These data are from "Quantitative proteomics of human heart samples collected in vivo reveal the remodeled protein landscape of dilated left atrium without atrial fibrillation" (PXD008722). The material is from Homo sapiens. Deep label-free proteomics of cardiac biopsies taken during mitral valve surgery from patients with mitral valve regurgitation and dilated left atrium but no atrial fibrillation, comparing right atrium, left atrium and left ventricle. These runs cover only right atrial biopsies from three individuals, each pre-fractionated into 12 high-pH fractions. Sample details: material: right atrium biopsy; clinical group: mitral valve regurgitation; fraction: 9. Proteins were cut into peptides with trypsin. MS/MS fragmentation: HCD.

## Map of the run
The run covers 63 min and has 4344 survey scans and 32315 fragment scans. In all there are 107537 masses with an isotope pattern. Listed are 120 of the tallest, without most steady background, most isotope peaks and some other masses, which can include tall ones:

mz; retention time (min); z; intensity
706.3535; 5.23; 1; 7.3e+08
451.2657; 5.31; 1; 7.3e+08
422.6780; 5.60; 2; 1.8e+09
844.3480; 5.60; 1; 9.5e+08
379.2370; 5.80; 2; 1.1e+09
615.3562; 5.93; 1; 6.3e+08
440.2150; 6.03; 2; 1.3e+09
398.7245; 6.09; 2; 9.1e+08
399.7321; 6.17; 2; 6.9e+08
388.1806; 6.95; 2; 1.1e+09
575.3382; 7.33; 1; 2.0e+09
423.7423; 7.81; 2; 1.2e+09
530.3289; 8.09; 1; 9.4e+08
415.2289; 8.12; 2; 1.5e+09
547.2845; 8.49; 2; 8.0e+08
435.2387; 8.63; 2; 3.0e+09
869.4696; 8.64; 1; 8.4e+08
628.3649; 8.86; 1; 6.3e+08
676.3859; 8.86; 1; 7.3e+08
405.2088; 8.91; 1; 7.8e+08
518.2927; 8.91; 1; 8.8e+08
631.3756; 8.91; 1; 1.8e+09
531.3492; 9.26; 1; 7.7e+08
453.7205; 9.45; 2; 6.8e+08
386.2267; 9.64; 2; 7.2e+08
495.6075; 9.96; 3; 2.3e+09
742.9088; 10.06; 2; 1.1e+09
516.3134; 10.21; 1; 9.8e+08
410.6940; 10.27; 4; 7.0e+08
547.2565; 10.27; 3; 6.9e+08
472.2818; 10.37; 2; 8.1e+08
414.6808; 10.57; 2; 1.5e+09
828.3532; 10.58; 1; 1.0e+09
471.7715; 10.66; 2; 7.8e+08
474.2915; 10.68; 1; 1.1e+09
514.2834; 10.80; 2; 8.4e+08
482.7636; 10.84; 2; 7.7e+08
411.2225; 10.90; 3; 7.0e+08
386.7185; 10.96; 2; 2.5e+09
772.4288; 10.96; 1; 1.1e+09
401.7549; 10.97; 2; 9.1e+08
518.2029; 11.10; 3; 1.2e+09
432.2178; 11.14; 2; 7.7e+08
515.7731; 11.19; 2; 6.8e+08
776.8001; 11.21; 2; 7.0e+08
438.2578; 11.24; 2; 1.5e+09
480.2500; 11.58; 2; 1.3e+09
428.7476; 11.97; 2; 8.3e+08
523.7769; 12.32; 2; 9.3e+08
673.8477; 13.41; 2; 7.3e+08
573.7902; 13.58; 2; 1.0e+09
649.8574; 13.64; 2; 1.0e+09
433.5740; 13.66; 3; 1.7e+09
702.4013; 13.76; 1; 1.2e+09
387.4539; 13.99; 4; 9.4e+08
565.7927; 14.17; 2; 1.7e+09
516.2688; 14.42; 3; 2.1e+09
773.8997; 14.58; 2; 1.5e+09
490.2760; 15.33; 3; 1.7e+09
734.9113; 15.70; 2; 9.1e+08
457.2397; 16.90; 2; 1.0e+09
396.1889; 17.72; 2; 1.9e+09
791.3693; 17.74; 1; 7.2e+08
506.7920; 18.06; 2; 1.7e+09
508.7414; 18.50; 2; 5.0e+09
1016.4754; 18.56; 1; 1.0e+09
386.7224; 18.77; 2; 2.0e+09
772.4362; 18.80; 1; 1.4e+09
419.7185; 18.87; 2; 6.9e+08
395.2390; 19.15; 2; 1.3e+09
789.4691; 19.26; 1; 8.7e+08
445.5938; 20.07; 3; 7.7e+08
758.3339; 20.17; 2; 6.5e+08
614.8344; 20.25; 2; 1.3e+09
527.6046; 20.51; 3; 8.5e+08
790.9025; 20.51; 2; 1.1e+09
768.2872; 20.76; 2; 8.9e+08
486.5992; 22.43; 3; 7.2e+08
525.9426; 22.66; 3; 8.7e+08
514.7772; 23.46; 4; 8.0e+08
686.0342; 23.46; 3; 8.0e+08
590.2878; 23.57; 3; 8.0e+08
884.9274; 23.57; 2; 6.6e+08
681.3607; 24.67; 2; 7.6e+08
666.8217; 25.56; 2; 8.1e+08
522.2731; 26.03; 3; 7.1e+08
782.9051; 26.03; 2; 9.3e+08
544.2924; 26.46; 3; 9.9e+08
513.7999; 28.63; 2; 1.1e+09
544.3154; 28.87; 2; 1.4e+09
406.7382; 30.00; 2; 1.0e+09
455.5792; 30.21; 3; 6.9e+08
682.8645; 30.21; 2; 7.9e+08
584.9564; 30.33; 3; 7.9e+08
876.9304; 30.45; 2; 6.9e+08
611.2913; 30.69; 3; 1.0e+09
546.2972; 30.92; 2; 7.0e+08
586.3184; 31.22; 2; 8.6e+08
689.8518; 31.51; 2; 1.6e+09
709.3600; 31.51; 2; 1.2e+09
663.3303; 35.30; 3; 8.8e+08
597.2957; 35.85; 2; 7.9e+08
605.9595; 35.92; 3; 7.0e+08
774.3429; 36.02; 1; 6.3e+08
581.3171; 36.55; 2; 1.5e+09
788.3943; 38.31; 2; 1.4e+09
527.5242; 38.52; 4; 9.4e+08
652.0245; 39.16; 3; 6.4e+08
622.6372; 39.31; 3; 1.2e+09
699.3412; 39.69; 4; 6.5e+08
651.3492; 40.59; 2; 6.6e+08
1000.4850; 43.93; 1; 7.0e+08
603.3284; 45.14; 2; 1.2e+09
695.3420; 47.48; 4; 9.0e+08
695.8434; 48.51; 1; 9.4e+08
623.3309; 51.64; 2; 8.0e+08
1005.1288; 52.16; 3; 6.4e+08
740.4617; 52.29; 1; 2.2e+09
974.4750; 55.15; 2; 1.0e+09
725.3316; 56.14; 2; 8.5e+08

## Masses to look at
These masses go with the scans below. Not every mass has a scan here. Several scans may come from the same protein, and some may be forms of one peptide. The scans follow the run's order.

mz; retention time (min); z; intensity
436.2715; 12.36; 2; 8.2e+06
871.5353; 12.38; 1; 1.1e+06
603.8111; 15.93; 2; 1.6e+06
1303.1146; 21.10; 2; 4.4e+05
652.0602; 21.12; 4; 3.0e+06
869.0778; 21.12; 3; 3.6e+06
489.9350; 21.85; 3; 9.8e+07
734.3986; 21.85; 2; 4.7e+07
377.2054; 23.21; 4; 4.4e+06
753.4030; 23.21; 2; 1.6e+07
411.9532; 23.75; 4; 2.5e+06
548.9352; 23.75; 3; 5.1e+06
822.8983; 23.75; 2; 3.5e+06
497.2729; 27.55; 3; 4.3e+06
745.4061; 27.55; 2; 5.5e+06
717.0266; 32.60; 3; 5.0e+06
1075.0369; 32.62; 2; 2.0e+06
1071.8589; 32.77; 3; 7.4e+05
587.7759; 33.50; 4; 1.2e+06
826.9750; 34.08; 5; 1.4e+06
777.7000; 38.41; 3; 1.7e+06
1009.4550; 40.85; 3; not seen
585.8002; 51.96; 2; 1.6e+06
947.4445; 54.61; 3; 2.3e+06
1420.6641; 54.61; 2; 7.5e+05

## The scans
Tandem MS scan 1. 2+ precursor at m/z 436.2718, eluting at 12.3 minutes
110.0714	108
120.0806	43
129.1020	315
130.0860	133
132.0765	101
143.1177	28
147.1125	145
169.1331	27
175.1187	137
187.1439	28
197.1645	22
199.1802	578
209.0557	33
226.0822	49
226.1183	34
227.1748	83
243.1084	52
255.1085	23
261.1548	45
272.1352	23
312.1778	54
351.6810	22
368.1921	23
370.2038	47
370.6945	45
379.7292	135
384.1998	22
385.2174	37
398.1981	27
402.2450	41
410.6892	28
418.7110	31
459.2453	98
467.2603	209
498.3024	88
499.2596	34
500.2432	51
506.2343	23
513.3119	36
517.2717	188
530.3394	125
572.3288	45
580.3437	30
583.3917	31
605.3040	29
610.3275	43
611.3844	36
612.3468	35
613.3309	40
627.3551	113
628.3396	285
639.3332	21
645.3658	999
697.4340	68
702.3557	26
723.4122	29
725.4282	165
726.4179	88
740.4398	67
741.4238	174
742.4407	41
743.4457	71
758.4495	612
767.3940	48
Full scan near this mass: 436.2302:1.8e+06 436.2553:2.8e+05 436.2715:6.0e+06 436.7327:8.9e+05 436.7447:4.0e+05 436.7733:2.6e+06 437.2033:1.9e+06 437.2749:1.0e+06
Ion assignments:
m/z 147.1125: y1
m/z 261.1548: y2
m/z 530.3394: y4
m/z 645.3658: y5
m/z 758.4495: y6
m/z 379.7292: y6 2+
m/z 227.1748: b2
m/z 498.3024: b4
m/z 611.3844: b5
m/z 725.4282: b6
m/z 129.1020: y1-H2O
m/z 130.0860: y1-NH3
m/z 513.3119: y4-NH3
m/z 627.3551: y5-H2O
m/z 628.3396: y5-NH3
m/z 740.4398: y6-H2O
m/z 741.4238: y6-NH3
m/z 199.1802: a2
m/z 583.3917: a5
m/z 697.4340: a6
m/z 272.1352: int DR
m/z 385.2174: int IDR
m/z 499.2596: int DRLN
Rank 1: LIDRLNK
Match confidence: almost certain
From: Saccharopine dehydrogenase-like oxidoreductase (SCCPDH, Q8NBX0)

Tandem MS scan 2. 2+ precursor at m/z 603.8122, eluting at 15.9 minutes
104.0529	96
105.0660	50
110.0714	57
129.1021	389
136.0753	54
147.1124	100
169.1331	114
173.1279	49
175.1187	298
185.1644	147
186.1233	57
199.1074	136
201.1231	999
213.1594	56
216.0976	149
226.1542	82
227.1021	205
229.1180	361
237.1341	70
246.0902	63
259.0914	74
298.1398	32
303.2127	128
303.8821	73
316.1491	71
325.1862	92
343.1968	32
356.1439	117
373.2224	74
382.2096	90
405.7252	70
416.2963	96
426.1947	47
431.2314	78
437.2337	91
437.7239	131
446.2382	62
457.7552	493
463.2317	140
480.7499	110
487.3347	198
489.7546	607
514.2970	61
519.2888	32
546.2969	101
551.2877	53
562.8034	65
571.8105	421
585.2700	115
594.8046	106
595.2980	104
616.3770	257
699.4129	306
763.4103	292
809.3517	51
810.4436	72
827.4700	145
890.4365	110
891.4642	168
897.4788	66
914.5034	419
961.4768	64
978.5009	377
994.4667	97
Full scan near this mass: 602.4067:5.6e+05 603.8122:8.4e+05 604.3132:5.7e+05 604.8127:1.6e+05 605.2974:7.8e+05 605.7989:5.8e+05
Ion assignments:
m/z 175.1187: y1
m/z 303.2127: y2
m/z 416.2963: y3
m/z 487.3347: y4
m/z 616.3770: y5
m/z 763.4103: y6
m/z 382.2096: y6 2+
m/z 891.4642: y7
m/z 446.2382: y7 2+
m/z 978.5009: y8
m/z 489.7546: y8 2+
m/z 546.2969: y9 2+
m/z 229.1180: b2
m/z 316.1491: b3
m/z 699.4129: y6-CH4SO
m/z 827.4700: y7-CH4SO
m/z 437.2337: y7-H2O 2+
m/z 437.7239: y7-NH3 2+
m/z 914.5034: y8-CH4SO
m/z 961.4768: y8-NH3
m/z 457.7552: y8-CH4SO 2+
m/z 480.7499: y8-H2O 2+
m/z 514.2970: y9-CH4SO 2+
m/z 298.1398: b3-H2O
m/z 426.1947: b4-H2O
m/z 201.1231: a2
m/z 571.8105: precursor-CH4SO 2+
m/z 594.8046: precursor-H2O 2+
m/z 595.2980: precursor-NH3 2+
m/z 216.0976: int SQ
m/z 104.0529: Imm-M
Rank 1: DLSQM(ox)EALKR
Match confidence: almost certain
From: Dysferlin (DYSF, O75923)

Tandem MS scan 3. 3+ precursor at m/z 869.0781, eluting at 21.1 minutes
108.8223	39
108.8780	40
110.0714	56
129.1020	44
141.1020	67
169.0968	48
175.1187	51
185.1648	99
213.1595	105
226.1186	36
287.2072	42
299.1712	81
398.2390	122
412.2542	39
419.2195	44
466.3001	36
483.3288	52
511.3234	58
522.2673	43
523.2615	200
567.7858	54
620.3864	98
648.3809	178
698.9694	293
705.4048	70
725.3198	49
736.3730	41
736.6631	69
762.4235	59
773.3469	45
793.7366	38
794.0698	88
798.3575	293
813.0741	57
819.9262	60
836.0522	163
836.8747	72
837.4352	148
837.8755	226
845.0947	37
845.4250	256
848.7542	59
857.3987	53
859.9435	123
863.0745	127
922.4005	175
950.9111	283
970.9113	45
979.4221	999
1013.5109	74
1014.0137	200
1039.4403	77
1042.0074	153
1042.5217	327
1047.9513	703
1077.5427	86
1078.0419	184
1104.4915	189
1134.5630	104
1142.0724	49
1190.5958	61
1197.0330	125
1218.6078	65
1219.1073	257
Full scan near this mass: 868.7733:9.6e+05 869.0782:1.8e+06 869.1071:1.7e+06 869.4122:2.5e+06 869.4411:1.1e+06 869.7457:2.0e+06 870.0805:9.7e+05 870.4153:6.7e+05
Ion assignments:
m/z 175.1187: y1
m/z 523.2615: y4
m/z 725.3198: y6
m/z 922.4005: y17 2+
m/z 950.9111: y18 2+
m/z 979.4221: y19 2+
m/z 1047.9513: y20 2+
m/z 1104.4915: y21 2+
m/z 1197.0330: y23 2+
m/z 798.3575: y23 3+
m/z 836.0522: y24 3+
m/z 213.1595: b2
m/z 398.2390: b4
m/z 511.3234: b5
m/z 648.3809: b6
m/z 705.4048: b7
m/z 762.4235: b8
m/z 970.9113: y19-NH3 2+
m/z 1039.4403: y20-NH3 2+
m/z 185.1648: a2
m/z 483.3288: a5
m/z 620.3864: a6
m/z 863.0745: precursor-H2O 3+
m/z 299.1712: int LGQ
m/z 412.2542: int LGQL
m/z 110.0714: Imm-H
Rank 1: VLGQLHGGPSSC(cam)SATGTNRSDQYGR
Match confidence: highly likely
From: Protease 1 (P15636, Achromobacter lyticus), a common contaminant

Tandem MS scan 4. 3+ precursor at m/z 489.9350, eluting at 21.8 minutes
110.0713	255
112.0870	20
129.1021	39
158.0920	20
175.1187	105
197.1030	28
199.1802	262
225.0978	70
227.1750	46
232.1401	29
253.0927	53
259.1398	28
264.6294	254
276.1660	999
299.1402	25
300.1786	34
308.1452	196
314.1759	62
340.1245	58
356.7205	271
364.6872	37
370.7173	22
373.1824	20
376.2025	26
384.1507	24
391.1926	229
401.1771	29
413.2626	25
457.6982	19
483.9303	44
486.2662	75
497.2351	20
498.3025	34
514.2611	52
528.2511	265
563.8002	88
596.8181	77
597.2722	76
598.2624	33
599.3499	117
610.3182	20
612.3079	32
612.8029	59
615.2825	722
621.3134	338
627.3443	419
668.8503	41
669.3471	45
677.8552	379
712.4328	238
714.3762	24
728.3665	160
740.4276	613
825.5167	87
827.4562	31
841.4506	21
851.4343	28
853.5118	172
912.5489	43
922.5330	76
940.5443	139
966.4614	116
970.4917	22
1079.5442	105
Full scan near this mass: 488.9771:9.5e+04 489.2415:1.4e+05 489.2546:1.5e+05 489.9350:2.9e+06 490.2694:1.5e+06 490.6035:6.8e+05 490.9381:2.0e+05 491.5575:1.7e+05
Ion assignments:
m/z 175.1187: y1
m/z 276.1660: y2
m/z 391.1926: y3
m/z 528.2511: y4
m/z 264.6294: y4 2+
m/z 615.2825: y5
m/z 308.1452: y5 2+
m/z 728.3665: y6
m/z 364.6872: y6 2+
m/z 841.4506: y7
m/z 970.4917: y8
m/z 563.8002: y9 2+
m/z 376.2025: y9 3+
m/z 621.3134: y10 2+
m/z 677.8552: y11 2+
m/z 227.1750: b2
m/z 498.3025: b4
m/z 627.3443: b5
m/z 314.1759: b5 2+
m/z 740.4276: b6
m/z 370.7173: b6 2+
m/z 853.5118: b7
m/z 940.5443: b8
m/z 596.8181: b10 2+
m/z 158.0920: y1-NH3
m/z 259.1398: y2-NH3
m/z 373.1824: y3-H2O
m/z 597.2722: y5-H2O
m/z 598.2624: y5-NH3
m/z 299.1402: y5-H2O 2+
m/z 612.3079: y10-H2O 2+
m/z 612.8029: y10-NH3 2+
m/z 668.8503: y11-H2O 2+
m/z 669.3471: y11-NH3 2+
m/z 610.3182: b5-NH3
m/z 922.5330: b8-H2O
m/z 199.1802: a2
m/z 599.3499: a5
m/z 712.4328: a6
m/z 825.5167: a7
m/z 912.5489: a8
m/z 483.9303: precursor-H2O 3+
m/z 197.1030: int SH-CO
m/z 225.0978: int SH
m/z 253.0927: int HD
m/z 340.1245: int SHD
m/z 401.1771: int DRE
m/z 514.2611: int IDRE
m/z 110.0713: Imm-H
m/z 112.0870: Imm-R-NH3
Rank 1: LIDREIISHDTR
Match confidence: almost certain
From: NADH-cytochrome b5 reductase 3 (CYB5R3, P00387)

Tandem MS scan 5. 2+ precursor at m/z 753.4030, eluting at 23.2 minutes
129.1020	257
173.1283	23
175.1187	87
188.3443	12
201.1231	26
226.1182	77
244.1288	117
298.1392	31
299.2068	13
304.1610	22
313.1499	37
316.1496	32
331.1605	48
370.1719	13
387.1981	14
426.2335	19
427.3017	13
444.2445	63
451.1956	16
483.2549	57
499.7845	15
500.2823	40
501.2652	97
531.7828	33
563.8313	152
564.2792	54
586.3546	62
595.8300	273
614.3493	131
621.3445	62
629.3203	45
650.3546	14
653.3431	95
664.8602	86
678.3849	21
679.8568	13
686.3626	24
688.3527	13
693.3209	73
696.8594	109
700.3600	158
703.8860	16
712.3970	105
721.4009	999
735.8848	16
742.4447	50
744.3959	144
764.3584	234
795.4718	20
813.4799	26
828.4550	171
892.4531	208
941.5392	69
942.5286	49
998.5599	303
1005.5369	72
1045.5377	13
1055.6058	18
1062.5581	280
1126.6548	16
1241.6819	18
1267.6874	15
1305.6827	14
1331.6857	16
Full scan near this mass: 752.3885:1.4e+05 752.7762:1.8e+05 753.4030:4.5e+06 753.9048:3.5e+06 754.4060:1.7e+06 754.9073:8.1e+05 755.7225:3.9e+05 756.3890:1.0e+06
Ion assignments:
m/z 175.1187: y1
m/z 304.1610: y2
m/z 451.1956: y3
m/z 564.2792: y4
m/z 693.3209: y5
m/z 764.3584: y6
m/z 892.4531: y7
m/z 1005.5369: y8
m/z 1062.5581: y9
m/z 531.7828: y9 2+
m/z 595.8300: y10 2+
m/z 1305.6827: y11
m/z 653.3431: y11 2+
m/z 696.8594: y12 2+
m/z 201.1231: b2
m/z 316.1496: b3
m/z 444.2445: b4
m/z 501.2652: b5
m/z 614.3493: b6
m/z 742.4447: b7
m/z 813.4799: b8
m/z 942.5286: b9
m/z 1055.6058: b10
m/z 1331.6857: b12
m/z 387.1981: y3-CH4SO
m/z 500.2823: y4-CH4SO
m/z 629.3203: y5-CH4SO
m/z 700.3600: y6-CH4SO
m/z 828.4550: y7-CH4SO
m/z 941.5392: y8-CH4SO
m/z 998.5599: y9-CH4SO
m/z 1045.5377: y9-NH3
m/z 499.7845: y9-CH4SO 2+
m/z 1126.6548: y10-CH4SO
m/z 563.8313: y10-CH4SO 2+
m/z 1241.6819: y11-CH4SO
m/z 621.3445: y11-CH4SO 2+
m/z 664.8602: y12-CH4SO 2+
m/z 688.3527: y12-NH3 2+
m/z 298.1392: b3-H2O
m/z 426.2335: b4-H2O
m/z 483.2549: b5-H2O
m/z 795.4718: b8-H2O
m/z 1267.6874: b12-CH4SO
m/z 173.1283: a2
m/z 586.3546: a6
m/z 721.4009: precursor-CH4SO 2+
m/z 744.3959: precursor-H2O 2+
m/z 244.1288: int DK
m/z 299.2068: int KGL
m/z 313.1499: int SDK-H2O
m/z 331.1605: int SDK
m/z 427.3017: int KGLK
Rank 1: LSDKGLKAELM(ox)ER
Match confidence: almost certain
From: Heterogeneous nuclear ribonucleoprotein U (HNRNPU, Q00839)

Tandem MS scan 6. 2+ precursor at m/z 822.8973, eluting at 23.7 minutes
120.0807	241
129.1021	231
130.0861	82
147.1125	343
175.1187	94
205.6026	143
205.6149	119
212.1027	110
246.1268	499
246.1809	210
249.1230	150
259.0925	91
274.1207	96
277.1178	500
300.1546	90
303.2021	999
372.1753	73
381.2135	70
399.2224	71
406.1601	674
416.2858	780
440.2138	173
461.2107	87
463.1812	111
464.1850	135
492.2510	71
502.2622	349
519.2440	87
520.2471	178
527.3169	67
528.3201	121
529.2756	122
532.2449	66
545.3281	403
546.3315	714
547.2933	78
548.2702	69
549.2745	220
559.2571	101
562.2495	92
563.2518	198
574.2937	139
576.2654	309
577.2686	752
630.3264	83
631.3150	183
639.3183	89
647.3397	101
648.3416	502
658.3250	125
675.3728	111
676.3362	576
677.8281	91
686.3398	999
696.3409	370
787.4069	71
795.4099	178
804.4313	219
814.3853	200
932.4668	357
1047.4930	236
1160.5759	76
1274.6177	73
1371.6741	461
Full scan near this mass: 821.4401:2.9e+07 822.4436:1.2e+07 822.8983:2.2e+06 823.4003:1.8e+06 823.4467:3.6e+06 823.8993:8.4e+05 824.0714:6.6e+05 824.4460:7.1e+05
Ion assignments:
m/z 175.1187: y1
m/z 502.2622: y4
m/z 639.3183: y5
m/z 696.3409: y6
m/z 795.4099: y7
m/z 932.4668: y8
m/z 1047.4930: y9
m/z 1160.5759: y10
m/z 1274.6177: y11
m/z 1371.6741: y12
m/z 686.3398: y12 2+
m/z 274.1207: b2
m/z 677.8281: y12-NH3 2+
m/z 246.1268: a2
m/z 814.3853: precursor-NH3 2+
m/z 440.2138: int PNLD
m/z 577.2686: int PNLDH
m/z 676.3362: int PNLDHV
Rank 1: C(cam)LPNLDHVGHPTER
Match confidence: almost certain
From: NADH-cytochrome b5 reductase 3 (CYB5R3, P00387)

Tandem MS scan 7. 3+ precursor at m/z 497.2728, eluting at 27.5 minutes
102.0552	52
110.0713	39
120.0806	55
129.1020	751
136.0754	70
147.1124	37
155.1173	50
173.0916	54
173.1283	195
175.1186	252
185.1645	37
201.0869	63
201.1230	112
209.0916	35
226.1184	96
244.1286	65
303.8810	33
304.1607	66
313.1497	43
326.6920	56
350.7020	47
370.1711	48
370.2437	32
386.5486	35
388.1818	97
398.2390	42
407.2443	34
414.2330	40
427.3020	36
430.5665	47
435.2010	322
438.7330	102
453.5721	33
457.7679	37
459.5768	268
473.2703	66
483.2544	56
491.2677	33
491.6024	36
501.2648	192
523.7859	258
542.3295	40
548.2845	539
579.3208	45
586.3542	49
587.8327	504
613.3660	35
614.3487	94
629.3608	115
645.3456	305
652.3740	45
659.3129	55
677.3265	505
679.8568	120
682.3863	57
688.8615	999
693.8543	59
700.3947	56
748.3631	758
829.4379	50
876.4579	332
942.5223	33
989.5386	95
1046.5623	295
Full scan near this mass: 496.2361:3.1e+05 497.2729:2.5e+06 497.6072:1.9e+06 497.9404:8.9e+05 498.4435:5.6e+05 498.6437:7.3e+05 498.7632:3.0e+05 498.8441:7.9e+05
Relative to scan 5, this peptide measures about 15.99 Da lighter. Shared peaks include that scan's b2, b5, b6, b9, y1 and y2. Shifted by that mass: scan 5's y3 to 435.2010, y4 to 548.2845, y5 to 677.3265, y6 to 748.3631, y7 to 876.4579.
Ion assignments:
m/z 175.1186: y1
m/z 304.1607: y2
m/z 435.2010: y3
m/z 548.2845: y4
m/z 677.3265: y5
m/z 748.3631: y6
m/z 876.4579: y7
m/z 438.7330: y7 2+
m/z 989.5386: y8
m/z 1046.5623: y9
m/z 523.7859: y9 2+
m/z 587.8327: y10 2+
m/z 645.3456: y11 2+
m/z 430.5665: y11 3+
m/z 688.8615: y12 2+
m/z 459.5768: y12 3+
m/z 201.1230: b2
m/z 501.2648: b5
m/z 614.3487: b6
m/z 407.2443: b8 2+
m/z 942.5223: b9
m/z 659.3129: y5-H2O
m/z 579.3208: y10-NH3 2+
m/z 679.8568: y12-H2O 2+
m/z 483.2544: b5-H2O
m/z 398.2390: b8-H2O 2+
m/z 173.1283: a2
m/z 473.2703: a5
m/z 586.3542: a6
m/z 491.2677: precursor-H2O 3+
m/z 173.0916: int AE-CO
m/z 201.0869: int AE
m/z 244.1286: int DK
m/z 370.2437: int GLKA
m/z 388.1818: int SDKG
m/z 414.2330: int DKGL
m/z 427.3020: int KGLK
m/z 102.0552: Imm-E
m/z 491.6024: precursor-H2O 3+ isotope
Rank 1: LSDKGLKAELMER
Match confidence: almost certain
From: Heterogeneous nuclear ribonucleoprotein U (HNRNPU, Q00839)

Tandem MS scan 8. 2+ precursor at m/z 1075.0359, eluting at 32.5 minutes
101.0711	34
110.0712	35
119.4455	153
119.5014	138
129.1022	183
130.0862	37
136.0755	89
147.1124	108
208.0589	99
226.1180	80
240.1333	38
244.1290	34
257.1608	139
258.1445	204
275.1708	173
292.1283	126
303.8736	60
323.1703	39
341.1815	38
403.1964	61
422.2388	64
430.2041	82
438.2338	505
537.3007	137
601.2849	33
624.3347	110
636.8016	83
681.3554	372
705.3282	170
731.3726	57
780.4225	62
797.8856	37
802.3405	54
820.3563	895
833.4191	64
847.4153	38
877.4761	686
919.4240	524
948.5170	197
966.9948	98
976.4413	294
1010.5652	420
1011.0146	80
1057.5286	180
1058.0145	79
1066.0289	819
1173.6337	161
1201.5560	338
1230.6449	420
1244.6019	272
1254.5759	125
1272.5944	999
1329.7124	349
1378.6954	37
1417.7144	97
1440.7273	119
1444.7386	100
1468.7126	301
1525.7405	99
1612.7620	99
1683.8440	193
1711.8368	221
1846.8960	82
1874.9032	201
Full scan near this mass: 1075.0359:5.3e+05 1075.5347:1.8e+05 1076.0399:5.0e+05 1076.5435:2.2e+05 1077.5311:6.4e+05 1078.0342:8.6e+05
Ion assignments:
m/z 147.1124: y1
m/z 275.1708: y2
m/z 438.2338: y3
m/z 537.3007: y4
m/z 624.3347: y5
m/z 681.3554: y6
m/z 780.4225: y7
m/z 877.4761: y8
m/z 948.5170: y9
m/z 1173.6337: y11
m/z 1230.6449: y12
m/z 1329.7124: y13
m/z 1444.7386: y14
m/z 966.9948: y18 2+
m/z 430.2041: b4
m/z 705.3282: b6
m/z 820.3563: b7
m/z 919.4240: b8
m/z 976.4413: b9
m/z 1201.5560: b11
m/z 601.2849: b11 2+
m/z 1272.5944: b12
m/z 636.8016: b12 2+
m/z 1468.7126: b14
m/z 1525.7405: b15
m/z 1612.7620: b16
m/z 1711.8368: b17
m/z 1874.9032: b18
m/z 129.1022: y1-H2O
m/z 130.0862: y1-NH3
m/z 257.1608: y2-H2O
m/z 258.1445: y2-NH3
m/z 802.3405: b7-H2O
m/z 1254.5759: b12-H2O
m/z 797.8856: b16-H2O 2+
m/z 847.4153: b17-H2O 2+
m/z 1244.6019: a12
m/z 1440.7273: a14
m/z 1683.8440: a17
m/z 1846.8960: a18
m/z 1066.0289: precursor-H2O 2+
m/z 226.1180: int PQ
m/z 244.1290: int VGS
m/z 292.1283: int YQ
m/z 341.1815: int PVGS
m/z 101.0711: Imm-Q
m/z 136.0755: Imm-Y
Rank 1: ESGRFQDVGPQAPVGSVYQK
Match confidence: almost certain
From: Drebrin-like protein (DBNL, Q9UJU6)

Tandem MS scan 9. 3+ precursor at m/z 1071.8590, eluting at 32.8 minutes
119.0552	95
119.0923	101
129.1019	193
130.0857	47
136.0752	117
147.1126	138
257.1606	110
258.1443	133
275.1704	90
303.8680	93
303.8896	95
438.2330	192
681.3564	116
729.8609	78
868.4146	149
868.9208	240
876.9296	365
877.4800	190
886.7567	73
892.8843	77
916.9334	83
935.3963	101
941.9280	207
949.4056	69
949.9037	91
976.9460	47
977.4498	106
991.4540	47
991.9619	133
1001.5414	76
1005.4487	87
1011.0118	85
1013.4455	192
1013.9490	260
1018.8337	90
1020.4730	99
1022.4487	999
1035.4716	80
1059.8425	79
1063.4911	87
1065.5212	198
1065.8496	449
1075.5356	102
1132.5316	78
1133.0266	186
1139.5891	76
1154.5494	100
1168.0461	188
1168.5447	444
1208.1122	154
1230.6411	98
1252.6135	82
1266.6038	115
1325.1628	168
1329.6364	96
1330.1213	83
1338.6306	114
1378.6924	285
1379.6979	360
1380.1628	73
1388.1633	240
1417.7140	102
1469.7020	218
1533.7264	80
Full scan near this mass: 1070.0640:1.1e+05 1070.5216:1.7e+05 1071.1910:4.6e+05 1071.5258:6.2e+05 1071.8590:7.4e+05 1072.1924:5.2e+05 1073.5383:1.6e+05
Ion assignments:
m/z 147.1126: y1
m/z 275.1704: y2
m/z 438.2330: y3
m/z 681.3564: y6
m/z 877.4800: y8
m/z 1230.6411: y12
m/z 1011.0118: y19 2+
m/z 1075.5356: y20 2+
m/z 1139.5891: y21 2+
m/z 1208.1122: y22 2+
m/z 1325.1628: y24 2+
m/z 1018.8337: y28 3+
m/z 935.3963: b9
m/z 1063.4911: b10
m/z 991.9619: b18 2+
m/z 1020.4730: b19 2+
m/z 1133.0266: b21 2+
m/z 1168.5447: b22 2+
m/z 1266.6038: b24 2+
m/z 1338.6306: b26 2+
m/z 1388.1633: b27 2+
m/z 1469.7020: b28 2+
m/z 1533.7264: b29 2+
m/z 129.1019: y1-H2O
m/z 130.0857: y1-NH3
m/z 257.1606: y2-H2O
m/z 258.1443: y2-NH3
m/z 1329.6364: b26-H2O 2+
m/z 1330.1213: b26-NH3 2+
m/z 1065.5212: precursor-H2O 3+
m/z 1065.8496: precursor-NH3 3+
m/z 136.0752: Imm-Y
Rank 1: ASGANYSFHKESGRFQ(deam)DVGPQAPVGSVYQK via the M+1 peak
Match confidence: about even
Next best: ASGANYSFHKESGRFQDVGPQ(deam)APVGSVYQK via the M+1 peak, less likely
From: Drebrin-like protein (DBNL, Q9UJU6)

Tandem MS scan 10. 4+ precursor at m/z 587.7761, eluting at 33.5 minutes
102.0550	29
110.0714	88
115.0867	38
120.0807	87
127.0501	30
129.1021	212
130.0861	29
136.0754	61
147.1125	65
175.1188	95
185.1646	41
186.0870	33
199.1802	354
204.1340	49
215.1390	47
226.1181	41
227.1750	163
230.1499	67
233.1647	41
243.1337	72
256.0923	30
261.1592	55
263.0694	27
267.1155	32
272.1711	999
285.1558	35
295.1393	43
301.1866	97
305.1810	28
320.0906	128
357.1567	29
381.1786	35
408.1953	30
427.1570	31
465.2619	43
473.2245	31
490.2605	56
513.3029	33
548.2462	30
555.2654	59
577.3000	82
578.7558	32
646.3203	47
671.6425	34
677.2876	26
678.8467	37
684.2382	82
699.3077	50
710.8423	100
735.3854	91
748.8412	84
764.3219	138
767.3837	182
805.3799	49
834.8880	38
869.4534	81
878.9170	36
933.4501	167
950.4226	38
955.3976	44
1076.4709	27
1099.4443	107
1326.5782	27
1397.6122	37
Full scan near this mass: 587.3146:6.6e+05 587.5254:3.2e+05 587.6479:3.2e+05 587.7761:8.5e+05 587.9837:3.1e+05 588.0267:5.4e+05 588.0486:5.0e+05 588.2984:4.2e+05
Ion assignments:
m/z 175.1188: y1
m/z 272.1711: y2
m/z 955.3976: y8
m/z 834.8880: y15 2+
m/z 320.0906: b3
m/z 256.0923: b3-CH4SO
m/z 285.1558: int VAN
m/z 408.1953: int M(ox)FL
m/z 427.1570: int HSSD
m/z 684.2382: int PC(cam)HSSD
m/z 102.0550: Imm-E
m/z 110.0714: Imm-H
m/z 120.0807: Imm-F
Rank 1: GDM(ox)FLVANLGTKEPC(cam)HSSDPR via the M+1 peak
Match confidence: about even
From: Biotinidase (BTD, P43251), if the peptide is right

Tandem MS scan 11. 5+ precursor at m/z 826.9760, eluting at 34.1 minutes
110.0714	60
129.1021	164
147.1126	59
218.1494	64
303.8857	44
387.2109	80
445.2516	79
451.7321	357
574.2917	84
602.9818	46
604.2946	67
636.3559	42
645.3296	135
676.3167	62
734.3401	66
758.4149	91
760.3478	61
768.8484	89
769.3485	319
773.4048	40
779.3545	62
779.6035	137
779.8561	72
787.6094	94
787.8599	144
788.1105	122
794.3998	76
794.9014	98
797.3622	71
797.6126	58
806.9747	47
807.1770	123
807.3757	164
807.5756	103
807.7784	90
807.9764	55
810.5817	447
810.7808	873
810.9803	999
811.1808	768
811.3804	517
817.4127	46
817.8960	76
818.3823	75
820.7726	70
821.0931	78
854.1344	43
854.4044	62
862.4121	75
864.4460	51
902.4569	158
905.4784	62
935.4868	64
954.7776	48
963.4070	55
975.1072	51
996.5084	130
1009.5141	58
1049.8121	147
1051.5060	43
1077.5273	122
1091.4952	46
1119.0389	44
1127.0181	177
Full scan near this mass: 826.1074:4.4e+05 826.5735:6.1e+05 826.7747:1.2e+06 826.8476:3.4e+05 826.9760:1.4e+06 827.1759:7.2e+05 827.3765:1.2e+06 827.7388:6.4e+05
Ion assignments:
m/z 147.1126: y1
m/z 218.1494: y2
m/z 769.3485: y7
m/z 387.2109: b7 2+
m/z 902.4569: b8
m/z 451.7321: b8 2+
m/z 129.1021: y1-H2O
m/z 110.0714: Imm-H
Rank 1: TSRVSELEDFIN(deam)GPNNAHIQQVGDRC(cam)YEEGMYEAAK via the M+2 peak
Match confidence: about even
Next best: TSRVSELEDFINGPN(deam)NAHIQQVGDRC(cam)YEEGMYEAAK via the M+2 peak, less likely; TSRVSELEDFINGPNN(deam)AHIQQVGDRC(cam)YEEGMYEAAK via the M+2 peak, less likely
From: Clathrin heavy chain 2 (CLTCL1, P53675), if the peptide is right

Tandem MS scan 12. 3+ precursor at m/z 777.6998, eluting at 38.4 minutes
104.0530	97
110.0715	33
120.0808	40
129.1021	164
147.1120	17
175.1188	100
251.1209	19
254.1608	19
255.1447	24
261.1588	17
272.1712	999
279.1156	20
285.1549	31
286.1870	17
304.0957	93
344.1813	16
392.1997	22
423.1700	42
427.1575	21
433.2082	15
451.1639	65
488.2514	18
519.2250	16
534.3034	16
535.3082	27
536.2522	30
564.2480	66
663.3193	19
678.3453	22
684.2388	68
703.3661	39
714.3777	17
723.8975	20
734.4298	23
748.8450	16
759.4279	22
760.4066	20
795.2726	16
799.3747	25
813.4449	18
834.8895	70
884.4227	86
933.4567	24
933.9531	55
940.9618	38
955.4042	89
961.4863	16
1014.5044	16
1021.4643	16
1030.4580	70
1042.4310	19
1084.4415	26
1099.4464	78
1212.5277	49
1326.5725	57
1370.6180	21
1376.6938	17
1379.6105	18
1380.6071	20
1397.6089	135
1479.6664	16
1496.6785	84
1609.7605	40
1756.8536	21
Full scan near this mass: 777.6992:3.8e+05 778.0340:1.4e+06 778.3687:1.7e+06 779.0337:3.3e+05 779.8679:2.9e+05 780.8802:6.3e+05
Ion assignments:
m/z 175.1188: y1
m/z 272.1712: y2
m/z 955.4042: y8
m/z 1084.4415: y9
m/z 1212.5277: y10
m/z 1370.6180: y12
m/z 799.3747: y14 2+
m/z 834.8895: y15 2+
m/z 884.4227: y16 2+
m/z 940.9618: y17 2+
m/z 1014.5044: y18 2+
m/z 304.0957: b3
m/z 451.1639: b4
m/z 564.2480: b5
m/z 663.3193: b6
m/z 961.4863: b9
m/z 1376.6938: b13
m/z 1030.4580: b19 2+
m/z 254.1608: y2-H2O
m/z 255.1447: y2-NH3
m/z 1021.4643: b19-H2O 2+
m/z 423.1700: a4
m/z 536.2522: a5
m/z 251.1209: int MF-CO
m/z 261.1588: int FL
m/z 279.1156: int MF
m/z 285.1549: int VAN
m/z 392.1997: int MFL
m/z 427.1575: int HSSD
m/z 684.2388: int PC(cam)HSSD
m/z 104.0530: Imm-M
m/z 110.0715: Imm-H
m/z 120.0808: Imm-F
Rank 1: GDMFLVANLGTKEPC(cam)HSSDPR
Match confidence: almost certain
From: Biotinidase (BTD, P43251)

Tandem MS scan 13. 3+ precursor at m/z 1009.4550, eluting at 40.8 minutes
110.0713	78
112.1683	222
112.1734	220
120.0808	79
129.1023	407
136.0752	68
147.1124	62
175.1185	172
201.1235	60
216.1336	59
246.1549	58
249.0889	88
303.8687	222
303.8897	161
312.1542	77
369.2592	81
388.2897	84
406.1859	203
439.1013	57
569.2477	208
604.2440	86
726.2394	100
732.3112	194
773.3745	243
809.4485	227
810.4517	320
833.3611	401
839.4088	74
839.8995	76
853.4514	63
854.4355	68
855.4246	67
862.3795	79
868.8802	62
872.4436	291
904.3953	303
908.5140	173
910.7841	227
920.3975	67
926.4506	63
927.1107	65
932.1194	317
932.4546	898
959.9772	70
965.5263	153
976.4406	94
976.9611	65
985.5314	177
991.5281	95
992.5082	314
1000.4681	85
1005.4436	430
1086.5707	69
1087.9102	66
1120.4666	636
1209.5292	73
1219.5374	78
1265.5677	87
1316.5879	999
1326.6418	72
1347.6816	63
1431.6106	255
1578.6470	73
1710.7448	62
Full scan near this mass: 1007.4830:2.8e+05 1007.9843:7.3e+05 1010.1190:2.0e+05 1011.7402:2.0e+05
Ion assignments:
m/z 175.1185: y1
m/z 246.1549: y2
m/z 406.1859: y3
m/z 569.2477: y4
m/z 732.3112: y5
m/z 833.3611: y6
m/z 904.3953: y7
m/z 1005.4436: y8
m/z 1120.4666: y9
m/z 1219.5374: y10
m/z 1316.5879: y11
m/z 1431.6106: y12
m/z 1578.6470: y13
m/z 773.3745: b7
m/z 872.4436: b8
m/z 985.5314: b9
m/z 1086.5707: b10
m/z 1710.7448: b15
m/z 854.4355: b8-H2O
m/z 855.4246: b8-NH3
m/z 216.1336: int SK
m/z 249.0889: int TM(ox)
m/z 312.1542: int DPV
m/z 136.0752: Imm-Y
Rank 1: DTSKNQVVLTM(ox)TNM(ox)DPVDTATYYC(cam)AR
Match confidence: almost certain
From: Immunoglobulin heavy variable 2-70D (IGHV2-70D, A0A0C4DH43) (or a close relative)

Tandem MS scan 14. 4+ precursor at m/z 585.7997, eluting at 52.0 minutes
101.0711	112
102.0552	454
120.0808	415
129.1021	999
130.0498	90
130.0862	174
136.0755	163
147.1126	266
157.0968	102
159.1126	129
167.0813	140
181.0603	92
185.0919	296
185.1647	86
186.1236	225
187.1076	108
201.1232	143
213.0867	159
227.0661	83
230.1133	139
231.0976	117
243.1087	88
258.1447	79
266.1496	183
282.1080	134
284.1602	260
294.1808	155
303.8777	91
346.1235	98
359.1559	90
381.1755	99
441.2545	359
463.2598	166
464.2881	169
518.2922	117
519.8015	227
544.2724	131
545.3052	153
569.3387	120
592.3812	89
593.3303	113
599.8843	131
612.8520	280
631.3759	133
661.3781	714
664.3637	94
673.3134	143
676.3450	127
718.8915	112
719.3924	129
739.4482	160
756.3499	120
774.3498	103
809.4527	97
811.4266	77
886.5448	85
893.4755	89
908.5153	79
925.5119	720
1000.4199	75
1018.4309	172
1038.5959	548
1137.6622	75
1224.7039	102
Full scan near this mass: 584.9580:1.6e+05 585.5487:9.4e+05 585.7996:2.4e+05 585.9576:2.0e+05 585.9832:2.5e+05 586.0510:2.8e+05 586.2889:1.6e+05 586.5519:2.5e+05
Ion assignments:
m/z 147.1126: y1
m/z 294.1808: y2
m/z 464.2881: y4
m/z 592.3812: y5
m/z 739.4482: y6
m/z 925.5119: y8
m/z 463.2598: y8 2+
m/z 1038.5959: y9
m/z 519.8015: y9 2+
m/z 1137.6622: y10
m/z 569.3387: y10 2+
m/z 1224.7039: y11
m/z 612.8520: y11 2+
m/z 661.3781: y12 2+
m/z 441.2545: y12 3+
m/z 718.8915: y13 2+
m/z 186.1236: b2
m/z 544.2724: b5
m/z 673.3134: b6
m/z 1018.4309: b9
m/z 129.1021: y1-H2O
m/z 130.0862: y1-NH3
m/z 756.3499: b7-H2O
m/z 1000.4199: b9-H2O
m/z 157.0968: int PS-CO
m/z 159.1126: int SV-CO
m/z 167.0813: int PS-H2O
m/z 185.0919: int PS
m/z 187.1076: int SV
m/z 213.0867: int DP
m/z 230.1133: int TQ
m/z 231.0976: int ET
m/z 266.1496: int PSV-H2O
m/z 284.1602: int PSV
m/z 346.1235: int TED
m/z 359.1559: int TQE
m/z 101.0711: Imm-Q
m/z 102.0552: Imm-E
m/z 120.0808: Imm-F
m/z 719.3924: y13 2+ isotope
Rank 1: GKTQEETEDPSVIGEFKGLFK via the M+1 peak
Match confidence: almost certain
From: Dysferlin (DYSF, O75923)

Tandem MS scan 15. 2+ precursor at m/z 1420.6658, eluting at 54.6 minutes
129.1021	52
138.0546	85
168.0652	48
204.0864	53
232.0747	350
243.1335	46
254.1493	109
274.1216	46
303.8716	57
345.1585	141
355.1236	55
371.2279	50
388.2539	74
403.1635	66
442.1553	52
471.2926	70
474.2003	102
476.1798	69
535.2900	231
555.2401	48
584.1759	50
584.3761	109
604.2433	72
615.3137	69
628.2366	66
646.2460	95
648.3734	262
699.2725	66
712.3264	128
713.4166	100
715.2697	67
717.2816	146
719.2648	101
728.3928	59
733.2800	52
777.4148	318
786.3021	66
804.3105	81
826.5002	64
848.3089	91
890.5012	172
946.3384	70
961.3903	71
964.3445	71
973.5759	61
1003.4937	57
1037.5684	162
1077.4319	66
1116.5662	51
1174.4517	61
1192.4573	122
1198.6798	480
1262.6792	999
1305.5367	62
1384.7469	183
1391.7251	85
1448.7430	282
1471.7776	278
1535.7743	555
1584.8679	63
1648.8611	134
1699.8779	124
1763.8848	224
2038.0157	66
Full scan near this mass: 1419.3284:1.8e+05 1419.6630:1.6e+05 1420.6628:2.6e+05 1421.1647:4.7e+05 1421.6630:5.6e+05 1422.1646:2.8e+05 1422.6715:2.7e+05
Ion assignments:
m/z 388.2539: y3
m/z 535.2900: y4
m/z 648.3734: y5
m/z 777.4148: y6
m/z 890.5012: y7
m/z 1037.5684: y8
m/z 1262.6792: y10
m/z 1391.7251: y11
m/z 1448.7430: y12
m/z 1535.7743: y13
m/z 1648.8611: y14
m/z 1763.8848: y15
m/z 232.0747: b2
m/z 345.1585: b3
m/z 474.2003: b4
m/z 646.2460: b6
m/z 717.2816: b7
m/z 804.3105: b8
m/z 964.3445: b9
m/z 1077.4319: b10
m/z 1192.4573: b11
m/z 1305.5367: b12
m/z 129.1021: y1-H2O
m/z 371.2279: y3-NH3
m/z 471.2926: y4-CH4SO
m/z 584.3761: y5-CH4SO
m/z 713.4166: y6-CH4SO
m/z 826.5002: y7-CH4SO
m/z 973.5759: y8-CH4SO
m/z 1198.6798: y10-CH4SO
m/z 1384.7469: y12-CH4SO
m/z 1471.7776: y13-CH4SO
m/z 1584.8679: y14-CH4SO
m/z 1699.8779: y15-CH4SO
m/z 628.2366: b6-H2O
m/z 699.2725: b7-H2O
m/z 786.3021: b8-H2O
m/z 946.3384: b9-H2O
m/z 1174.4517: b11-H2O
m/z 243.1335: int IE
m/z 274.1216: int C(cam)I
m/z 403.1635: int C(cam)IE
m/z 476.1798: int SC(cam)ID
m/z 615.3137: int PQFLE
m/z 728.3928: int PQFLEL
Rank 1: AC(cam)IEN(deam)GASC(cam)IDISGEPQFLELM(ox)QLK
Match confidence: highly likely
From: Saccharopine dehydrogenase-like oxidoreductase (SCCPDH, Q8NBX0)

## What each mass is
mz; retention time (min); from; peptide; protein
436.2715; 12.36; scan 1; LIDRLNK; SCCPDH
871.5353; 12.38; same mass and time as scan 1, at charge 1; LIDRLNK; SCCPDH
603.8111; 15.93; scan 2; DLSQM(ox)EALKR; DYSF
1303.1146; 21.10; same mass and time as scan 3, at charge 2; VLGQLHGGPSSC(cam)SATGTNRSDQYGR; Protease 1 (P15636) of Achromobacter lyticus, a contaminant
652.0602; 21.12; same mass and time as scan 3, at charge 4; VLGQLHGGPSSC(cam)SATGTNRSDQYGR; Protease 1 (P15636) of Achromobacter lyticus, a contaminant
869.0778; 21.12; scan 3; VLGQLHGGPSSC(cam)SATGTNRSDQYGR; Protease 1 (P15636) of Achromobacter lyticus, a contaminant
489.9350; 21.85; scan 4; LIDREIISHDTR; CYB5R3
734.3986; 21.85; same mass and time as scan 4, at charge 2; LIDREIISHDTR; CYB5R3
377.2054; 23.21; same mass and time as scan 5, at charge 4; LSDKGLKAELM(ox)ER; HNRNPU
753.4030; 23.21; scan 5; LSDKGLKAELM(ox)ER; HNRNPU
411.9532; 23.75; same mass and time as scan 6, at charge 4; C(cam)LPNLDHVGHPTER; CYB5R3
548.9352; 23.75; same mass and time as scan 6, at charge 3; C(cam)LPNLDHVGHPTER; CYB5R3
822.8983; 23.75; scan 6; C(cam)LPNLDHVGHPTER; CYB5R3
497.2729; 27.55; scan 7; LSDKGLKAELMER; HNRNPU
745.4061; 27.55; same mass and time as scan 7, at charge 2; LSDKGLKAELMER; HNRNPU
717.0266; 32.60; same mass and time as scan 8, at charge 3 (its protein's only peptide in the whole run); ESGRFQDVGPQAPVGSVYQK; DBNL (rests on one peptide)
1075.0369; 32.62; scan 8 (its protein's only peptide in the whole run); ESGRFQDVGPQAPVGSVYQK; DBNL (rests on one peptide)
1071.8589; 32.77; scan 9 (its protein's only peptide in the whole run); ASGANYSFHKESGRFQ(deam)DVGPQAPVGSVYQK via the M+1 peak (uncertain); DBNL (rests on one peptide)
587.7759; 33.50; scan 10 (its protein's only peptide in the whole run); GDM(ox)FLVANLGTKEPC(cam)HSSDPR via the M+1 peak (only a guess); BTD, if the peptide is right (rests on one peptide)
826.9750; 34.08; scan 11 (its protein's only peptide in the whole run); TSRVSELEDFIN(deam)GPNNAHIQQVGDRC(cam)YEEGMYEAAK via the M+2 peak (only a guess); CLTCL1, if the peptide is right (rests on one peptide)
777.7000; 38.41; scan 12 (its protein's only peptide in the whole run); GDMFLVANLGTKEPC(cam)HSSDPR; BTD (rests on one peptide)
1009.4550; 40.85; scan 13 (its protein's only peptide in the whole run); DTSKNQVVLTM(ox)TNM(ox)DPVDTATYYC(cam)AR; IGHV2-70D (or a close relative) (rests on one peptide)
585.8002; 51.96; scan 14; GKTQEETEDPSVIGEFKGLFK via the M+1 peak; DYSF
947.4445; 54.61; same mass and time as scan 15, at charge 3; AC(cam)IEN(deam)GASC(cam)IDISGEPQFLELM(ox)QLK; SCCPDH
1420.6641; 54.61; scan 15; AC(cam)IEN(deam)GASC(cam)IDISGEPQFLELM(ox)QLK; SCCPDH

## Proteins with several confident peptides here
- Scans 1 and 15: 2 peptides of Saccharopine dehydrogenase-like oxidoreductase (SCCPDH, Q8NBX0). These scans cover residues 112-136 and 410-416 of its 429 residues.
- Scans 2 and 14: 2 peptides of Dysferlin (DYSF, O75923). These scans cover residues 1049-1058 and 1530-1550 of its 2080 residues.
- Scans 4 and 6: 2 peptides of NADH-cytochrome b5 reductase 3 (CYB5R3, P00387). These scans cover residues 47-58 and 284-297 of its 301 residues.
- Scans 8 and 9: 2 peptides of Drebrin-like protein (DBNL, Q9UJU6). These scans cover residues 135-164 of its 430 residues.